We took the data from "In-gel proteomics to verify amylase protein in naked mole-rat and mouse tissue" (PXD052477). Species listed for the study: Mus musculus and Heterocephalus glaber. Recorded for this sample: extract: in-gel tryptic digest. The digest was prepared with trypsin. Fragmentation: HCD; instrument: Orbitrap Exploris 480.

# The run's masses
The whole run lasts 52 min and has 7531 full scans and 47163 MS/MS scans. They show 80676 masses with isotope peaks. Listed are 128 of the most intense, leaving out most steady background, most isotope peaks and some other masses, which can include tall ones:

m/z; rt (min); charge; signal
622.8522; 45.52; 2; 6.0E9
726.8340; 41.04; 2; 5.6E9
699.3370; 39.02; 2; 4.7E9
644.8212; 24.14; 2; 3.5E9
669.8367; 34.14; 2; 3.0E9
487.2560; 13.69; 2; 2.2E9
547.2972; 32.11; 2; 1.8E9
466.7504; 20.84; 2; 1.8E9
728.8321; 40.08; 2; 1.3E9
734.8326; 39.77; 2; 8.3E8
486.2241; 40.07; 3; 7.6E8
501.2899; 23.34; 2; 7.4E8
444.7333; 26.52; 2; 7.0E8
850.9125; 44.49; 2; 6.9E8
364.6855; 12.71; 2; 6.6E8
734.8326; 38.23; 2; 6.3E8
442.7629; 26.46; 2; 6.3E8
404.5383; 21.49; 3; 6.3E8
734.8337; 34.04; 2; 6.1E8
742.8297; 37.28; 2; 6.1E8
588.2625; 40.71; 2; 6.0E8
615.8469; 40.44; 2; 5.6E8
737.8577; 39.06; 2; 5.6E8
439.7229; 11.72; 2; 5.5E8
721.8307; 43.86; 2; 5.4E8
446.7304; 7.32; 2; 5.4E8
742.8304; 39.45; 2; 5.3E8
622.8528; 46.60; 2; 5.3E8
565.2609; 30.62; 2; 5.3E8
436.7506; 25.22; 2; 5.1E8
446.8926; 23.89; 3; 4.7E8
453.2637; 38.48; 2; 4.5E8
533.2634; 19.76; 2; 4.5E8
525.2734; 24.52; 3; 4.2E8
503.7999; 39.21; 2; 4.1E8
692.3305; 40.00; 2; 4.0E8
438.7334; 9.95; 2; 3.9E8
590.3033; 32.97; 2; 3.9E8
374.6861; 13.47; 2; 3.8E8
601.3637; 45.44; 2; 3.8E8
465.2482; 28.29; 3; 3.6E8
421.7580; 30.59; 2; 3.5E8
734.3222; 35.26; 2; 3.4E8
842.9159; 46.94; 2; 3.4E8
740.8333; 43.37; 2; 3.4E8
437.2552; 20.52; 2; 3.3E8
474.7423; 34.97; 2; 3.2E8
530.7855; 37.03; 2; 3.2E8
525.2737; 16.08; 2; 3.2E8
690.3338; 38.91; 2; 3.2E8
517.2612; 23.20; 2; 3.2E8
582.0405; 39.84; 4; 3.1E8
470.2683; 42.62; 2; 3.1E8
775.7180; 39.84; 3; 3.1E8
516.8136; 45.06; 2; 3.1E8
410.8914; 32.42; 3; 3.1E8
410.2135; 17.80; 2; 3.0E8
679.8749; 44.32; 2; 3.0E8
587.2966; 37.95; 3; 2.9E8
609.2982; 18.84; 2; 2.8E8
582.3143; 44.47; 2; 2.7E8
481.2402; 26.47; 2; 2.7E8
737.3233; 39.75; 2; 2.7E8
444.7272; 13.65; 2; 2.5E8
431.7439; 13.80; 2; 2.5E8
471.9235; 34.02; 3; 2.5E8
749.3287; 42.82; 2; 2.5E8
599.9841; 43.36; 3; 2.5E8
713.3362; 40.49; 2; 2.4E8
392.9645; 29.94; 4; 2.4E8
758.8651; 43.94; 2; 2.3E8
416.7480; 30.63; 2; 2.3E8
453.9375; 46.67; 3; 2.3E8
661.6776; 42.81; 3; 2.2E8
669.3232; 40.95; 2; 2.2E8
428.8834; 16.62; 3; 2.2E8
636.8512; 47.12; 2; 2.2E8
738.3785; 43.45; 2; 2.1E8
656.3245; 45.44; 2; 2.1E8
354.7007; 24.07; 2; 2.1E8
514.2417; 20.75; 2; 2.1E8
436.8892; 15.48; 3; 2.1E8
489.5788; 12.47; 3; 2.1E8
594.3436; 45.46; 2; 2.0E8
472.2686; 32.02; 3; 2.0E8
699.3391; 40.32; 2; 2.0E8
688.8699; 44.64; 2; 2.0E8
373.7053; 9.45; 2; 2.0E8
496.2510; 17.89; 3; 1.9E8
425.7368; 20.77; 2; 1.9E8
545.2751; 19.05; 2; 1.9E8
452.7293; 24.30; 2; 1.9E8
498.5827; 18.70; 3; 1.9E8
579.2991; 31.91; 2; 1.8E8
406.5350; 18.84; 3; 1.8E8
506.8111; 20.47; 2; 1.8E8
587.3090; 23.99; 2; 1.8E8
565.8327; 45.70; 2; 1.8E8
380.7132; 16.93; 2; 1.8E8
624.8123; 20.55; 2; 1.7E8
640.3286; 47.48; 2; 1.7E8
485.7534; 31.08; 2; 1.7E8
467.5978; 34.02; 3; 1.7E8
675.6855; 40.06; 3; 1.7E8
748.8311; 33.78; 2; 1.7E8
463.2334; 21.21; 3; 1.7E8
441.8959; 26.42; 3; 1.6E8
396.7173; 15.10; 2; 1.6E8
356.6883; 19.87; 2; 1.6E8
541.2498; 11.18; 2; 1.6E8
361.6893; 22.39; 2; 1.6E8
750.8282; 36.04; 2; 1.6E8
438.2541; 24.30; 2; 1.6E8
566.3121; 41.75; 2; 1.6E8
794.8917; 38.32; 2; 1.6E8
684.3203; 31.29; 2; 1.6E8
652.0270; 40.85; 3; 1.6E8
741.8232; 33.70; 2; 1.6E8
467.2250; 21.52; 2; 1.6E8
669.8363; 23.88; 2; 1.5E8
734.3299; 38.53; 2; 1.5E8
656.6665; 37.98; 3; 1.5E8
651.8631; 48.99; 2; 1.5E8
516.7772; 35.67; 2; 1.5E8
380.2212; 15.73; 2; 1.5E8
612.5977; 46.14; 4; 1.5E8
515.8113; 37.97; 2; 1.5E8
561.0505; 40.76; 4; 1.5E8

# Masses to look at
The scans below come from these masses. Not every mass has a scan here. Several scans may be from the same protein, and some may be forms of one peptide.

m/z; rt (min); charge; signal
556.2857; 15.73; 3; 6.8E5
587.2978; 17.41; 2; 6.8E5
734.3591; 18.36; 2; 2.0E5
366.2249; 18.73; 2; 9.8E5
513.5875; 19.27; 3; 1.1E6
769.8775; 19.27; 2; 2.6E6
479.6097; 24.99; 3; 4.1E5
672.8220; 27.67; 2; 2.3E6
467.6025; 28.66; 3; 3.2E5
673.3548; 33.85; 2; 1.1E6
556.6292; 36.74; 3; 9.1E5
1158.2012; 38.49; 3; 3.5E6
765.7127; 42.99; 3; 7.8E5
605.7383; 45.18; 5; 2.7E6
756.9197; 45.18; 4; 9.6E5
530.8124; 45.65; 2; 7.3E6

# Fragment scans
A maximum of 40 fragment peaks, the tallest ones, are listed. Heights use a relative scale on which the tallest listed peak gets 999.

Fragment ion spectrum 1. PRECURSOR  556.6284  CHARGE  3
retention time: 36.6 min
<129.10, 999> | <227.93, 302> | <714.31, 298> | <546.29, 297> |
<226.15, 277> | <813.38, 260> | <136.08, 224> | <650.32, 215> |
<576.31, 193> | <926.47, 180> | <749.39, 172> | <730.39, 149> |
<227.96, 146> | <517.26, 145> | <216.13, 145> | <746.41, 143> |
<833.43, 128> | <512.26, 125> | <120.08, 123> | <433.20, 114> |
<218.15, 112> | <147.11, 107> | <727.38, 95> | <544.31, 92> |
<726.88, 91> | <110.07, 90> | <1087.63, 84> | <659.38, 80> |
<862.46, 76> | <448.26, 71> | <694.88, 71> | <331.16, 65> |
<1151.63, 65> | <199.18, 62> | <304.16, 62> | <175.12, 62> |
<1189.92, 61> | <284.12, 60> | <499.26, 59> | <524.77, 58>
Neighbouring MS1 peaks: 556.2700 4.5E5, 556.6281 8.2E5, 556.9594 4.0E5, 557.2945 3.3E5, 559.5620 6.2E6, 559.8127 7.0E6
Best match: SKDSVPKLVADFM(+31.99)AK, probability 0.85
From: Alcohol dehydrogenase 1 (Adh1, P00329, Mus musculus)
Marked peaks: 120.08 immonium F | 129.10 y1-18 | 147.11 y1 | 216.13 b2 | 218.15 y2 | 331.16 b3 | 499.26 b5-18 | 517.26 b5 | 576.31 y10(2+) | 714.31 y6 | 726.88 y13(2+) | 727.38 y13(2+) M+1 | 813.38 y7 | 926.47 y8 | 1151.63 y10

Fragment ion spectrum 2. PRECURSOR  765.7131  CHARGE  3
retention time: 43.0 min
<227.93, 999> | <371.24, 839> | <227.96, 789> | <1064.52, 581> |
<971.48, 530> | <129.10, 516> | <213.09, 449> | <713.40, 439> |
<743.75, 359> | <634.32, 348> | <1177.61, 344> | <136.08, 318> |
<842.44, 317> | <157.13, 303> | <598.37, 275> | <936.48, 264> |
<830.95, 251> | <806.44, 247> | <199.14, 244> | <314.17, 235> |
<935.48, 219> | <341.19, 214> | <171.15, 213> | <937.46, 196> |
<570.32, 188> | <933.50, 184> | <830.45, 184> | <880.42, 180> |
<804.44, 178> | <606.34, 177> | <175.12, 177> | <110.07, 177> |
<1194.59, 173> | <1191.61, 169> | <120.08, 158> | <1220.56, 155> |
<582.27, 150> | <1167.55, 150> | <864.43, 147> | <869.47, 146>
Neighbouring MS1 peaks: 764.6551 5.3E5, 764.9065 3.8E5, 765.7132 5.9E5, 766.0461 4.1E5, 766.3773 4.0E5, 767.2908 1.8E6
Best match: ALEILHEEELM(+15.99)EEDNIPVR, probability 0.99
From: Complement C4-A isoform X1 (LOC101719002, A0AAX6PA29, Heterocephalus glaber)
Marked peaks: 110.07 immonium H | 157.13 a2 | 175.12 y1 | 314.17 b3 | 371.24 y3 | 598.37 y5 | 713.40 y6 | 806.44 b7 | 842.44 y7 | 935.48 b8 | 971.48 y8 | 1064.52 b9 | 1177.61 b10

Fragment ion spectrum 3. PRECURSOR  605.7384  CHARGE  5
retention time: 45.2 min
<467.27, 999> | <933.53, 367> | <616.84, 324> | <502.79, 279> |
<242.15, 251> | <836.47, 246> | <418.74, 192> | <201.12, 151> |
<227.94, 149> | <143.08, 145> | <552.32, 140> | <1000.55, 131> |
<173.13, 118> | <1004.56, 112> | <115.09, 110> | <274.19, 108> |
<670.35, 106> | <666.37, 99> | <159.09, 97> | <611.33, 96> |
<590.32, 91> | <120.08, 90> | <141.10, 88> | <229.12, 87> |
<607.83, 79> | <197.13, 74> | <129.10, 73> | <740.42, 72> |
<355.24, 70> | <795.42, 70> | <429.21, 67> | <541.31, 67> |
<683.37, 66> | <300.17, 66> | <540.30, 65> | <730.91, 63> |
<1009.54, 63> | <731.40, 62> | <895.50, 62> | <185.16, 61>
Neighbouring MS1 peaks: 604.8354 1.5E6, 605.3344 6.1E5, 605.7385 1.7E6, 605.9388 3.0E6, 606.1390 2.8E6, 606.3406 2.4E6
Best match: AVLWELHKPFTIEDIEVAPPKAHEVR, probability 0.90
From: Alcohol dehydrogenase 1 (Adh1, P00329, Mus musculus)
Marked peaks: 120.08 immonium F | 159.09 immonium W | 201.12 int. DI-28 | 229.12 int. DI | 274.19 y2 | 300.17 int. LW | 418.74 y7(2+) | 429.21 int. LWE | 467.27 y8(2+) | 502.79 y9(2+) | 552.32 y10(2+) | 607.83 y11-18(2+) | 611.33 y5 | 616.84 y11(2+) | 795.42 y14(2+) | 836.47 y7 | 933.53 y8 | 1004.56 y9

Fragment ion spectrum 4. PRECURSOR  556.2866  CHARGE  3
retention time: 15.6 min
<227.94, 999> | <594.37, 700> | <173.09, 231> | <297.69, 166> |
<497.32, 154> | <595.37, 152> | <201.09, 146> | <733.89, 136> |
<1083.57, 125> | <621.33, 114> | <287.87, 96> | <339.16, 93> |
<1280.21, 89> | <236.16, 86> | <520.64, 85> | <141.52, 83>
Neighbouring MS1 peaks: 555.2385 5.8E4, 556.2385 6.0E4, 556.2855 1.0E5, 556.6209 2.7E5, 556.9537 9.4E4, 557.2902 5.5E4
Best match: AEGPAGTTSEATPPPRK, probability 0.90
From: LRP chaperone MESD (Mesd, G5BEZ0, Heterocephalus glaber)
Marked peaks: 173.09 a2 | 201.09 b2 | 297.69 y5(2+) | 497.32 y4 | 594.37 y5 | 621.33 y12(2+) | 733.89 y15(2+) | 1083.57 y10

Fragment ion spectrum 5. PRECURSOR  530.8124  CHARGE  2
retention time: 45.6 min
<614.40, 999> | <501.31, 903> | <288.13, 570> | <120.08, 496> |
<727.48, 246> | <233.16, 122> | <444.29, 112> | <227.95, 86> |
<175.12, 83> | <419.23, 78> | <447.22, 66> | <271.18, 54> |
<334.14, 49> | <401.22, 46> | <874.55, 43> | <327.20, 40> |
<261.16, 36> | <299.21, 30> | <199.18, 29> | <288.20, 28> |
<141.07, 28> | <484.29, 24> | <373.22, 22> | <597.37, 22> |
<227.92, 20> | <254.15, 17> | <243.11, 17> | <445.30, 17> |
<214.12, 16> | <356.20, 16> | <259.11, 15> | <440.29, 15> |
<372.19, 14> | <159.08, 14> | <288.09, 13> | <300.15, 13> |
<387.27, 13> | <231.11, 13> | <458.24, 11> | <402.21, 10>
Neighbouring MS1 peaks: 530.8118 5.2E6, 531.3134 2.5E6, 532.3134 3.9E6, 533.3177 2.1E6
Best match: M(+15.99)VSLLGVAVR, probability 0.99
From: Sialate:O-sulfotransferase 2 (Wscd2, D4PHA7, Mus musculus)
Marked peaks: 175.12 y1 | 327.20 int. GVAV | 334.14 b3 | 419.23 a4 | 444.29 y4 | 447.22 b4 | 484.29 y5-17 | 501.31 y5 | 597.37 y6-17 | 614.40 y6 | 727.48 y7

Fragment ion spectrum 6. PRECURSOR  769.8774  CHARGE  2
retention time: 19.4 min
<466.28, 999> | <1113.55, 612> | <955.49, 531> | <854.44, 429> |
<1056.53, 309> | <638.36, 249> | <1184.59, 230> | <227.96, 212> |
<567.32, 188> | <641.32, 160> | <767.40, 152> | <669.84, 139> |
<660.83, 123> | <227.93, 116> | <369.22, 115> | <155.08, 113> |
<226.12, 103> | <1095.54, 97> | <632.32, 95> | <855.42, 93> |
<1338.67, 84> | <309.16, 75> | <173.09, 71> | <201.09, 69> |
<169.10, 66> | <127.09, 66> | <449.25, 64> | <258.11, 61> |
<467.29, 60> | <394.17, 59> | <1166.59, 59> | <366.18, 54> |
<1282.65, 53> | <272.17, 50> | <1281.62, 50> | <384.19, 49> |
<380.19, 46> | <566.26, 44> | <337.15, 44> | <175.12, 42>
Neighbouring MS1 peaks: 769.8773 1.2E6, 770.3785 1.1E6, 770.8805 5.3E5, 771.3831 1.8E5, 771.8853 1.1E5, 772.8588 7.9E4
Compared with scan 4, the neutral mass is about 128.10 Da lighter. The peaks in common include scan 4's b2. Moved by the same mass, divided by the ion's charge: that scan's y4 to 369.22 (y3 here), y5 to 466.28 (y4 here), y10 to 955.49 (y9 here), y15(2+) to 669.84 (y14(2+) here).
Best match: AEGPAGTTSEATPPPR, probability 0.99
From: LRP chaperone MESD (Mesd, G5BEZ0, Heterocephalus glaber)
Marked peaks: 127.09 int. GP-28 | 155.08 int. GP | 169.10 int. PA | 173.09 a2 | 175.12 y1 | 201.09 b2 | 226.12 int. GPA | 258.11 b3 | 272.17 y2 | 337.15 b4-18 | 369.22 y3 | 449.25 y4-17 | 466.28 y4 | 566.26 b7-18 | 567.32 y5 | 632.32 y13-18(2+) | 638.36 y6 | 641.32 y13(2+) | 660.83 y14-18(2+) | 669.84 y14(2+) | 767.40 y7 | 854.44 y8 | 955.49 y9 | 1056.53 y10 | 1095.54 y11-18 | 1113.55 y11 | 1166.59 y12-18 | 1184.59 y12 | 1338.67 y14

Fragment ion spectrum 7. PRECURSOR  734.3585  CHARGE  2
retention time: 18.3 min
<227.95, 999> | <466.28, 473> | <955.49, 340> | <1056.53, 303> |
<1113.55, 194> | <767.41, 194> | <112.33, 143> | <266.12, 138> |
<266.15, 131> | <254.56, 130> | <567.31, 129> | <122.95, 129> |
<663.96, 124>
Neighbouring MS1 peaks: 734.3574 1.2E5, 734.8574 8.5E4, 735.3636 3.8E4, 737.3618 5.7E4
Compared with scan 6, this peptide measures about 71.04 Da lighter. Recurring here: that scan's y4, y7, y9, y10 and y11.
Best match: EGPAGTTSEATPPPR, probability 0.90
From: LRP chaperone MESD (Mesd, G5BEZ0, Heterocephalus glaber)
Marked peaks: 266.12 b3-18 | 466.28 y4 | 767.41 y7 | 955.49 y9 | 1056.53 y10 | 1113.55 y11

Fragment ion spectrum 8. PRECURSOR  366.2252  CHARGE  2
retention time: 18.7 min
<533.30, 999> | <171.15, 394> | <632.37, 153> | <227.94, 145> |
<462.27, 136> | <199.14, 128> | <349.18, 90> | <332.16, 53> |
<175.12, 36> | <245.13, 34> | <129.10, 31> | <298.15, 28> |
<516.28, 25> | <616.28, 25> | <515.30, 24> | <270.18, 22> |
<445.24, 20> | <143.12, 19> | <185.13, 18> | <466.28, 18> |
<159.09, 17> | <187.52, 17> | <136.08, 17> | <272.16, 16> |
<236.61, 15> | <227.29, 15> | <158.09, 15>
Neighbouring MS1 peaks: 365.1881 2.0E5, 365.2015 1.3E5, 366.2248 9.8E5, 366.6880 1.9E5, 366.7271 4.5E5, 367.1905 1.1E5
Best match: VVALSSR, probability 0.99
From: Selenoprotein O (Selenoo, A0AAX6P775, Heterocephalus glaber)
Marked peaks: 158.09 y1-17 | 171.15 a2 | 175.12 y1 | 185.13 int. AL | 199.14 b2 | 245.13 y2-17 | 270.18 b3 | 272.16 int. ALS | 332.16 y3-17 | 349.18 y3 | 445.24 y4-17 | 462.27 y4 | 515.30 y5-18 | 516.28 y5-17 | 533.30 y5 | 632.37 y6

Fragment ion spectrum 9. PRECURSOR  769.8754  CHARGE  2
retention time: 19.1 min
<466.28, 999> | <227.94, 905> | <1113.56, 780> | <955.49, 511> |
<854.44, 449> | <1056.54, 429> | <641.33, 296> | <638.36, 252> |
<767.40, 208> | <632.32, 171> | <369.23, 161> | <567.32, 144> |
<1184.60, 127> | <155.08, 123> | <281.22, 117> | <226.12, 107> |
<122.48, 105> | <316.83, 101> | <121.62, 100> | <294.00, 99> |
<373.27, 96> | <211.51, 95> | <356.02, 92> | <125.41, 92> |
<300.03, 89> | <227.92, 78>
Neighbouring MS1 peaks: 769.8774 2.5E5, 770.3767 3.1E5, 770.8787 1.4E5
Same precursor as scan 6 and at about the same time. Recurring here: scan 6's y6, y7, y8, y9, y10, y11, y12 and y13(2+).
Best match: AEGPAGTTSEATPPPR, probability 0.99
From: LRP chaperone MESD (Mesd, G5BEZ0, Heterocephalus glaber)
Marked peaks: 155.08 int. GP | 226.12 int. GPA | 369.23 y3 | 466.28 y4 | 567.32 y5 | 632.32 y13-18(2+) | 638.36 y6 | 641.33 y13(2+) | 767.40 y7 | 854.44 y8 | 955.49 y9 | 1056.54 y10 | 1113.56 y11 | 1184.60 y12

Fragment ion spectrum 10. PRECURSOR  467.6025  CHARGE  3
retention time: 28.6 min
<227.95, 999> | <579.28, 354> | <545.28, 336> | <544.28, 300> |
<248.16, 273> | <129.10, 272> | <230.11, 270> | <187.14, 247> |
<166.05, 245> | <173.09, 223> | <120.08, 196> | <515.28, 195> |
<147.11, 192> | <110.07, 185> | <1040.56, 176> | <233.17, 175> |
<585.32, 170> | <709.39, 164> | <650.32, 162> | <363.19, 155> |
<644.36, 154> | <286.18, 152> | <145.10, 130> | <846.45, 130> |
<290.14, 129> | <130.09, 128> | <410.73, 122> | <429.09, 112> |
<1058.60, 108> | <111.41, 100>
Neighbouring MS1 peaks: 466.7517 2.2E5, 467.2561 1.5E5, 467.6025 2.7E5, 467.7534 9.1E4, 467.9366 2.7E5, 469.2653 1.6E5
Best match: ITQVLHFAKDTK, probability 0.98
From: Complement C4-A isoform X1 (LOC101719002, A0AAX6PA29, Heterocephalus glaber)
Marked peaks: 110.07 immonium H | 120.08 immonium F | 129.10 y1-18 | 130.09 y1-17 | 147.11 y1 | 173.09 y3-18(2+) | 187.14 a2 | 230.11 int. TQ | 248.16 y2 | 363.19 y3 | 545.28 y5-17 | 585.32 y10-17(2+) | 644.36 y11(2+) | 709.39 y6 | 846.45 y7 | 1058.60 y9

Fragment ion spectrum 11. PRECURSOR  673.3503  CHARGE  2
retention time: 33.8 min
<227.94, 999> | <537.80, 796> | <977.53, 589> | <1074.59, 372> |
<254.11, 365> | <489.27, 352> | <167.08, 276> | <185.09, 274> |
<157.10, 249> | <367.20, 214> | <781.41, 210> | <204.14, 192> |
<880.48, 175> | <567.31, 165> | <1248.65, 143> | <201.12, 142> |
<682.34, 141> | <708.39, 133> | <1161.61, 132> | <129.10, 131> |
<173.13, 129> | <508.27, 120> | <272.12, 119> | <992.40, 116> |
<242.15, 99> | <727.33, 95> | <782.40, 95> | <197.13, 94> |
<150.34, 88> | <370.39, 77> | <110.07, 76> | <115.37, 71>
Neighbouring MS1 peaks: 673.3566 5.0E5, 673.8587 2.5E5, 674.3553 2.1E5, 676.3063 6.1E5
Best match: none found

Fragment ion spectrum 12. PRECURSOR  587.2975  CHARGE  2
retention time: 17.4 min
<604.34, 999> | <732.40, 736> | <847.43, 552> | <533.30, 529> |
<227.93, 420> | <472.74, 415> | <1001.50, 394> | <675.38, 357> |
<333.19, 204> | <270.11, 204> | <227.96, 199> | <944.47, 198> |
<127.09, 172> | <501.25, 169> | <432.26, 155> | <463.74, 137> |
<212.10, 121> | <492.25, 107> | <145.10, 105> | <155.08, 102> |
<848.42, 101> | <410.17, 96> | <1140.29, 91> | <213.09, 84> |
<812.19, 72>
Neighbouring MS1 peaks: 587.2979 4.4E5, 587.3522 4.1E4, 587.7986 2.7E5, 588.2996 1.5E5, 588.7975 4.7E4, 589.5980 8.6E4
Best match: ATGPDGAATVASR, probability 0.99
From: Selenoprotein O (Selenoo, A0AAX6P775, Heterocephalus glaber)
Marked peaks: 145.10 a2 | 155.08 b2-18 | 212.10 b3-18 | 213.09 int. PD | 270.11 int. GPD | 333.19 y3 | 432.26 y4 | 463.74 y10-18(2+) | 472.74 y10(2+) | 492.25 y11-18(2+) | 501.25 y11(2+) | 533.30 y5 | 604.34 y6 | 675.38 y7 | 732.40 y8 | 847.43 y9 | 944.47 y10 | 1001.50 y11

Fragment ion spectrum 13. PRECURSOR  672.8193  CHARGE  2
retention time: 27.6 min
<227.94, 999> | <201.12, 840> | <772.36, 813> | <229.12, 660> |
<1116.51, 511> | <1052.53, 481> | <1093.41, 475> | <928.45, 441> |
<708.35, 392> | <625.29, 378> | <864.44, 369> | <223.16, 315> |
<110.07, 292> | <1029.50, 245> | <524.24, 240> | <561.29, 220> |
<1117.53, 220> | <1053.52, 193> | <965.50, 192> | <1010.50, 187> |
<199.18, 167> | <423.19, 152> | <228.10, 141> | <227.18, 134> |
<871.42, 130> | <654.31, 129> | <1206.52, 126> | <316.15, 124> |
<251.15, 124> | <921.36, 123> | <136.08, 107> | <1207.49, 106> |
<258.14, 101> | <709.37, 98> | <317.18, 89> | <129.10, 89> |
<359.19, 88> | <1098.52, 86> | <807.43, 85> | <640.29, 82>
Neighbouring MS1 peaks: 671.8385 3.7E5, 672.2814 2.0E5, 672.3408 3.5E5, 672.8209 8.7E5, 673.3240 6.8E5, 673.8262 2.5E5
Best match: VESTGM(+15.99)FTTVEK, probability 0.70
From: Glyceraldehyde-3-phosphate dehydrogenase (LOC101703374, A0AAX6QP67, Heterocephalus glaber), if the peptide is right
Marked peaks: 129.10 y1-18 | 201.12 a2 | 229.12 b2 | 258.14 y2-18 | 316.15 b3 | 864.44 y8-64 | 871.42 y7 | 928.45 y8 | 965.50 y9-64 | 1029.50 y9 | 1052.53 y10-64 | 1098.52 y10-18

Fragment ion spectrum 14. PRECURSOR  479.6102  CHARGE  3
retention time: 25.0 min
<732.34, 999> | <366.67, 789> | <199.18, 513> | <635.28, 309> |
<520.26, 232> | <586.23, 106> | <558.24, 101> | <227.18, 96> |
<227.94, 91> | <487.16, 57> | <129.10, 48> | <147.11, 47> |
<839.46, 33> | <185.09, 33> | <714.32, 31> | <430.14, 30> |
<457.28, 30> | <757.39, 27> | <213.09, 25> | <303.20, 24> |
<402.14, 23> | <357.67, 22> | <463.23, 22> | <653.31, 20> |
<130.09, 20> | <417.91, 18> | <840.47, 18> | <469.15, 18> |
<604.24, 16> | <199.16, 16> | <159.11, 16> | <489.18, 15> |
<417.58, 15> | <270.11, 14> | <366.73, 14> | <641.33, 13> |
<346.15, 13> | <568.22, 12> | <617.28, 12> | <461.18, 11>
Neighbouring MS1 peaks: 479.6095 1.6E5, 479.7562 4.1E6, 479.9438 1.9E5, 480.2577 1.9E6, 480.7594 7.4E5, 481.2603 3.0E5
Best match: VSPSVKPAVDPAAAK, probability 0.55
From: Anamorsin (CIAPIN1, A0A0P6J6I8, Heterocephalus glaber), if the peptide is right
Marked peaks: 129.10 y1-18 | 130.09 y1-17 | 147.11 y1 | 159.11 a2 | 417.58 y13(3+) | 417.91 y13(3+) M+1 | 457.28 y5 | 839.46 y9

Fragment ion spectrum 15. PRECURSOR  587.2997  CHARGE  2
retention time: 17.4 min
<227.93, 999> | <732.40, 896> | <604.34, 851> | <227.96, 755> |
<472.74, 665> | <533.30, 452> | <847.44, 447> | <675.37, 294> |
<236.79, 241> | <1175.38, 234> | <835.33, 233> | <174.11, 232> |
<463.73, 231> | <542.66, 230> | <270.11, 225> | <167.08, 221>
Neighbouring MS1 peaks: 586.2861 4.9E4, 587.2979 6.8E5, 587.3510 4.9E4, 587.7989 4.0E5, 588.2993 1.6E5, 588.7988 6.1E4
The same precursor as scan 12 and at about the same time. Recurring here: that scan's y5, y6, y7, y8, y9 and y10(2+).
Best match: ATGPDGAATVASR, probability 0.99
From: Selenoprotein O (Selenoo, A0AAX6P775, Heterocephalus glaber)
Marked peaks: 472.74 y10(2+) | 533.30 y5 | 604.34 y6 | 675.37 y7 | 732.40 y8 | 847.44 y9

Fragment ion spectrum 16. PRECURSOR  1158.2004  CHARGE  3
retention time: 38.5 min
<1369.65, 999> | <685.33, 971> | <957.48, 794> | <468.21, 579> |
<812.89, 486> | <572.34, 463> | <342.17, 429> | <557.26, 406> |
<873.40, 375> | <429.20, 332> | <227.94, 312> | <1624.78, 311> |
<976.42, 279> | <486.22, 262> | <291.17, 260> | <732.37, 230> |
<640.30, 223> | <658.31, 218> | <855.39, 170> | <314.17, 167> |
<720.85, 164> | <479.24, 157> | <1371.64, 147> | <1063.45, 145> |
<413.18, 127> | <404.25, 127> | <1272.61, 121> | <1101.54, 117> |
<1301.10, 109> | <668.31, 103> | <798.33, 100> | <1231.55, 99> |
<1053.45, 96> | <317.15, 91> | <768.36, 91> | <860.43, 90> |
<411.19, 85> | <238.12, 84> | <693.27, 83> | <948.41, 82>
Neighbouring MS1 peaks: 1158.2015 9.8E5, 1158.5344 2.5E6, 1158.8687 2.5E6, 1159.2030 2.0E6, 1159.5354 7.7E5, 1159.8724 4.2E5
Best match: (+42.01)-ADLSGATQSPSVSSSSSGAEPSAPGGGGSPGAC(+57.02)PALGSK, probability 0.90
From: Reticulon (RTN3, A0A0P6JYN7, Heterocephalus glaber)
Marked peaks: 291.17 y3 | 314.17 a3 | 317.15 int. TQS | 342.17 b3 | 404.25 y4 | 411.19 b4-18 | 413.18 int. PGGGGS | 429.20 b4 | 468.21 b5-18 | 479.24 y10(2+) | 486.22 b5 | 557.26 b6 | 572.34 y6 | 640.30 b7-18 | 658.31 b7 | 685.33 y16(2+) | 720.85 y17(2+) | 732.37 y7 | 768.36 b8-18 | 812.89 y19(2+) | 855.39 b9-18 | 860.43 y9 | 873.40 b9 | 957.48 y10 | 1101.54 y12 | 1272.61 y15 | 1369.65 y16 | 1624.78 y19

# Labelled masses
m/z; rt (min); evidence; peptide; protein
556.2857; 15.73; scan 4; AEGPAGTTSEATPPPRK; Mesd
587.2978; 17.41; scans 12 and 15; ATGPDGAATVASR; Selenoo
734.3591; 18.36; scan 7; EGPAGTTSEATPPPR; Mesd
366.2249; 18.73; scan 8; VVALSSR; Selenoo
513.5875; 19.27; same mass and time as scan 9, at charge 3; AEGPAGTTSEATPPPR; Mesd
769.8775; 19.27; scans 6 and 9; AEGPAGTTSEATPPPR; Mesd
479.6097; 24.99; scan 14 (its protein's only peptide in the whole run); VSPSVKPAVDPAAAK (uncertain); CIAPIN1, if the peptide is right (rests on one peptide)
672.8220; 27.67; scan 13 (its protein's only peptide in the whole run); VESTGM(+15.99)FTTVEK (uncertain); Glyceraldehyde-3-phosphate dehydrogenase (A0AAX6QP67), if the peptide is right (rests on one peptide)
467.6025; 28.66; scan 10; ITQVLHFAKDTK; Complement C4-A isoform X1 (A0AAX6PA29)
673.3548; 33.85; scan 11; not assigned; -
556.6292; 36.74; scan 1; SKDSVPKLVADFM(+31.99)AK; Adh1
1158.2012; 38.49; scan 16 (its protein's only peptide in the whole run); (+42.01)-ADLSGATQSPSVSSSSSGAEPSAPGGGGSPGAC(+57.02)PALGSK; RTN3 (rests on one peptide)
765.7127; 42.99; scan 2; ALEILHEEELM(+15.99)EEDNIPVR; Complement C4-A isoform X1 (A0AAX6PA29)
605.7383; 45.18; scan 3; AVLWELHKPFTIEDIEVAPPKAHEVR; Adh1
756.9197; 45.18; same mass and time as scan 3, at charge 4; AVLWELHKPFTIEDIEVAPPKAHEVR; Adh1
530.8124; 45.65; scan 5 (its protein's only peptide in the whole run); M(+15.99)VSLLGVAVR; Wscd2 (rests on one peptide)

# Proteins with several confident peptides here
- Scans 1 and 3: 2 peptides of Alcohol dehydrogenase 1 (Adh1, P00329, Mus musculus). These scans cover residues 13-38 and 325-339 of its 375 residues.
- Scans 2 and 10: 2 peptides of Complement C4-A isoform X1 (LOC101719002, A0AAX6PA29, Heterocephalus glaber). These scans cover residues 756-774 and 1648-1659 of its 1745 residues.
- Scans 4, 6, 7 and 9: 3 peptides of LRP chaperone MESD (Mesd, G5BEZ0, Heterocephalus glaber). These scans cover residues 30-46 of its 230 residues.
- Scans 8, 12 and 15: 2 peptides of Selenoprotein O (Selenoo, A0AAX6P775, Heterocephalus glaber). These scans cover residues 85-91 and 630-642 of its 663 residues.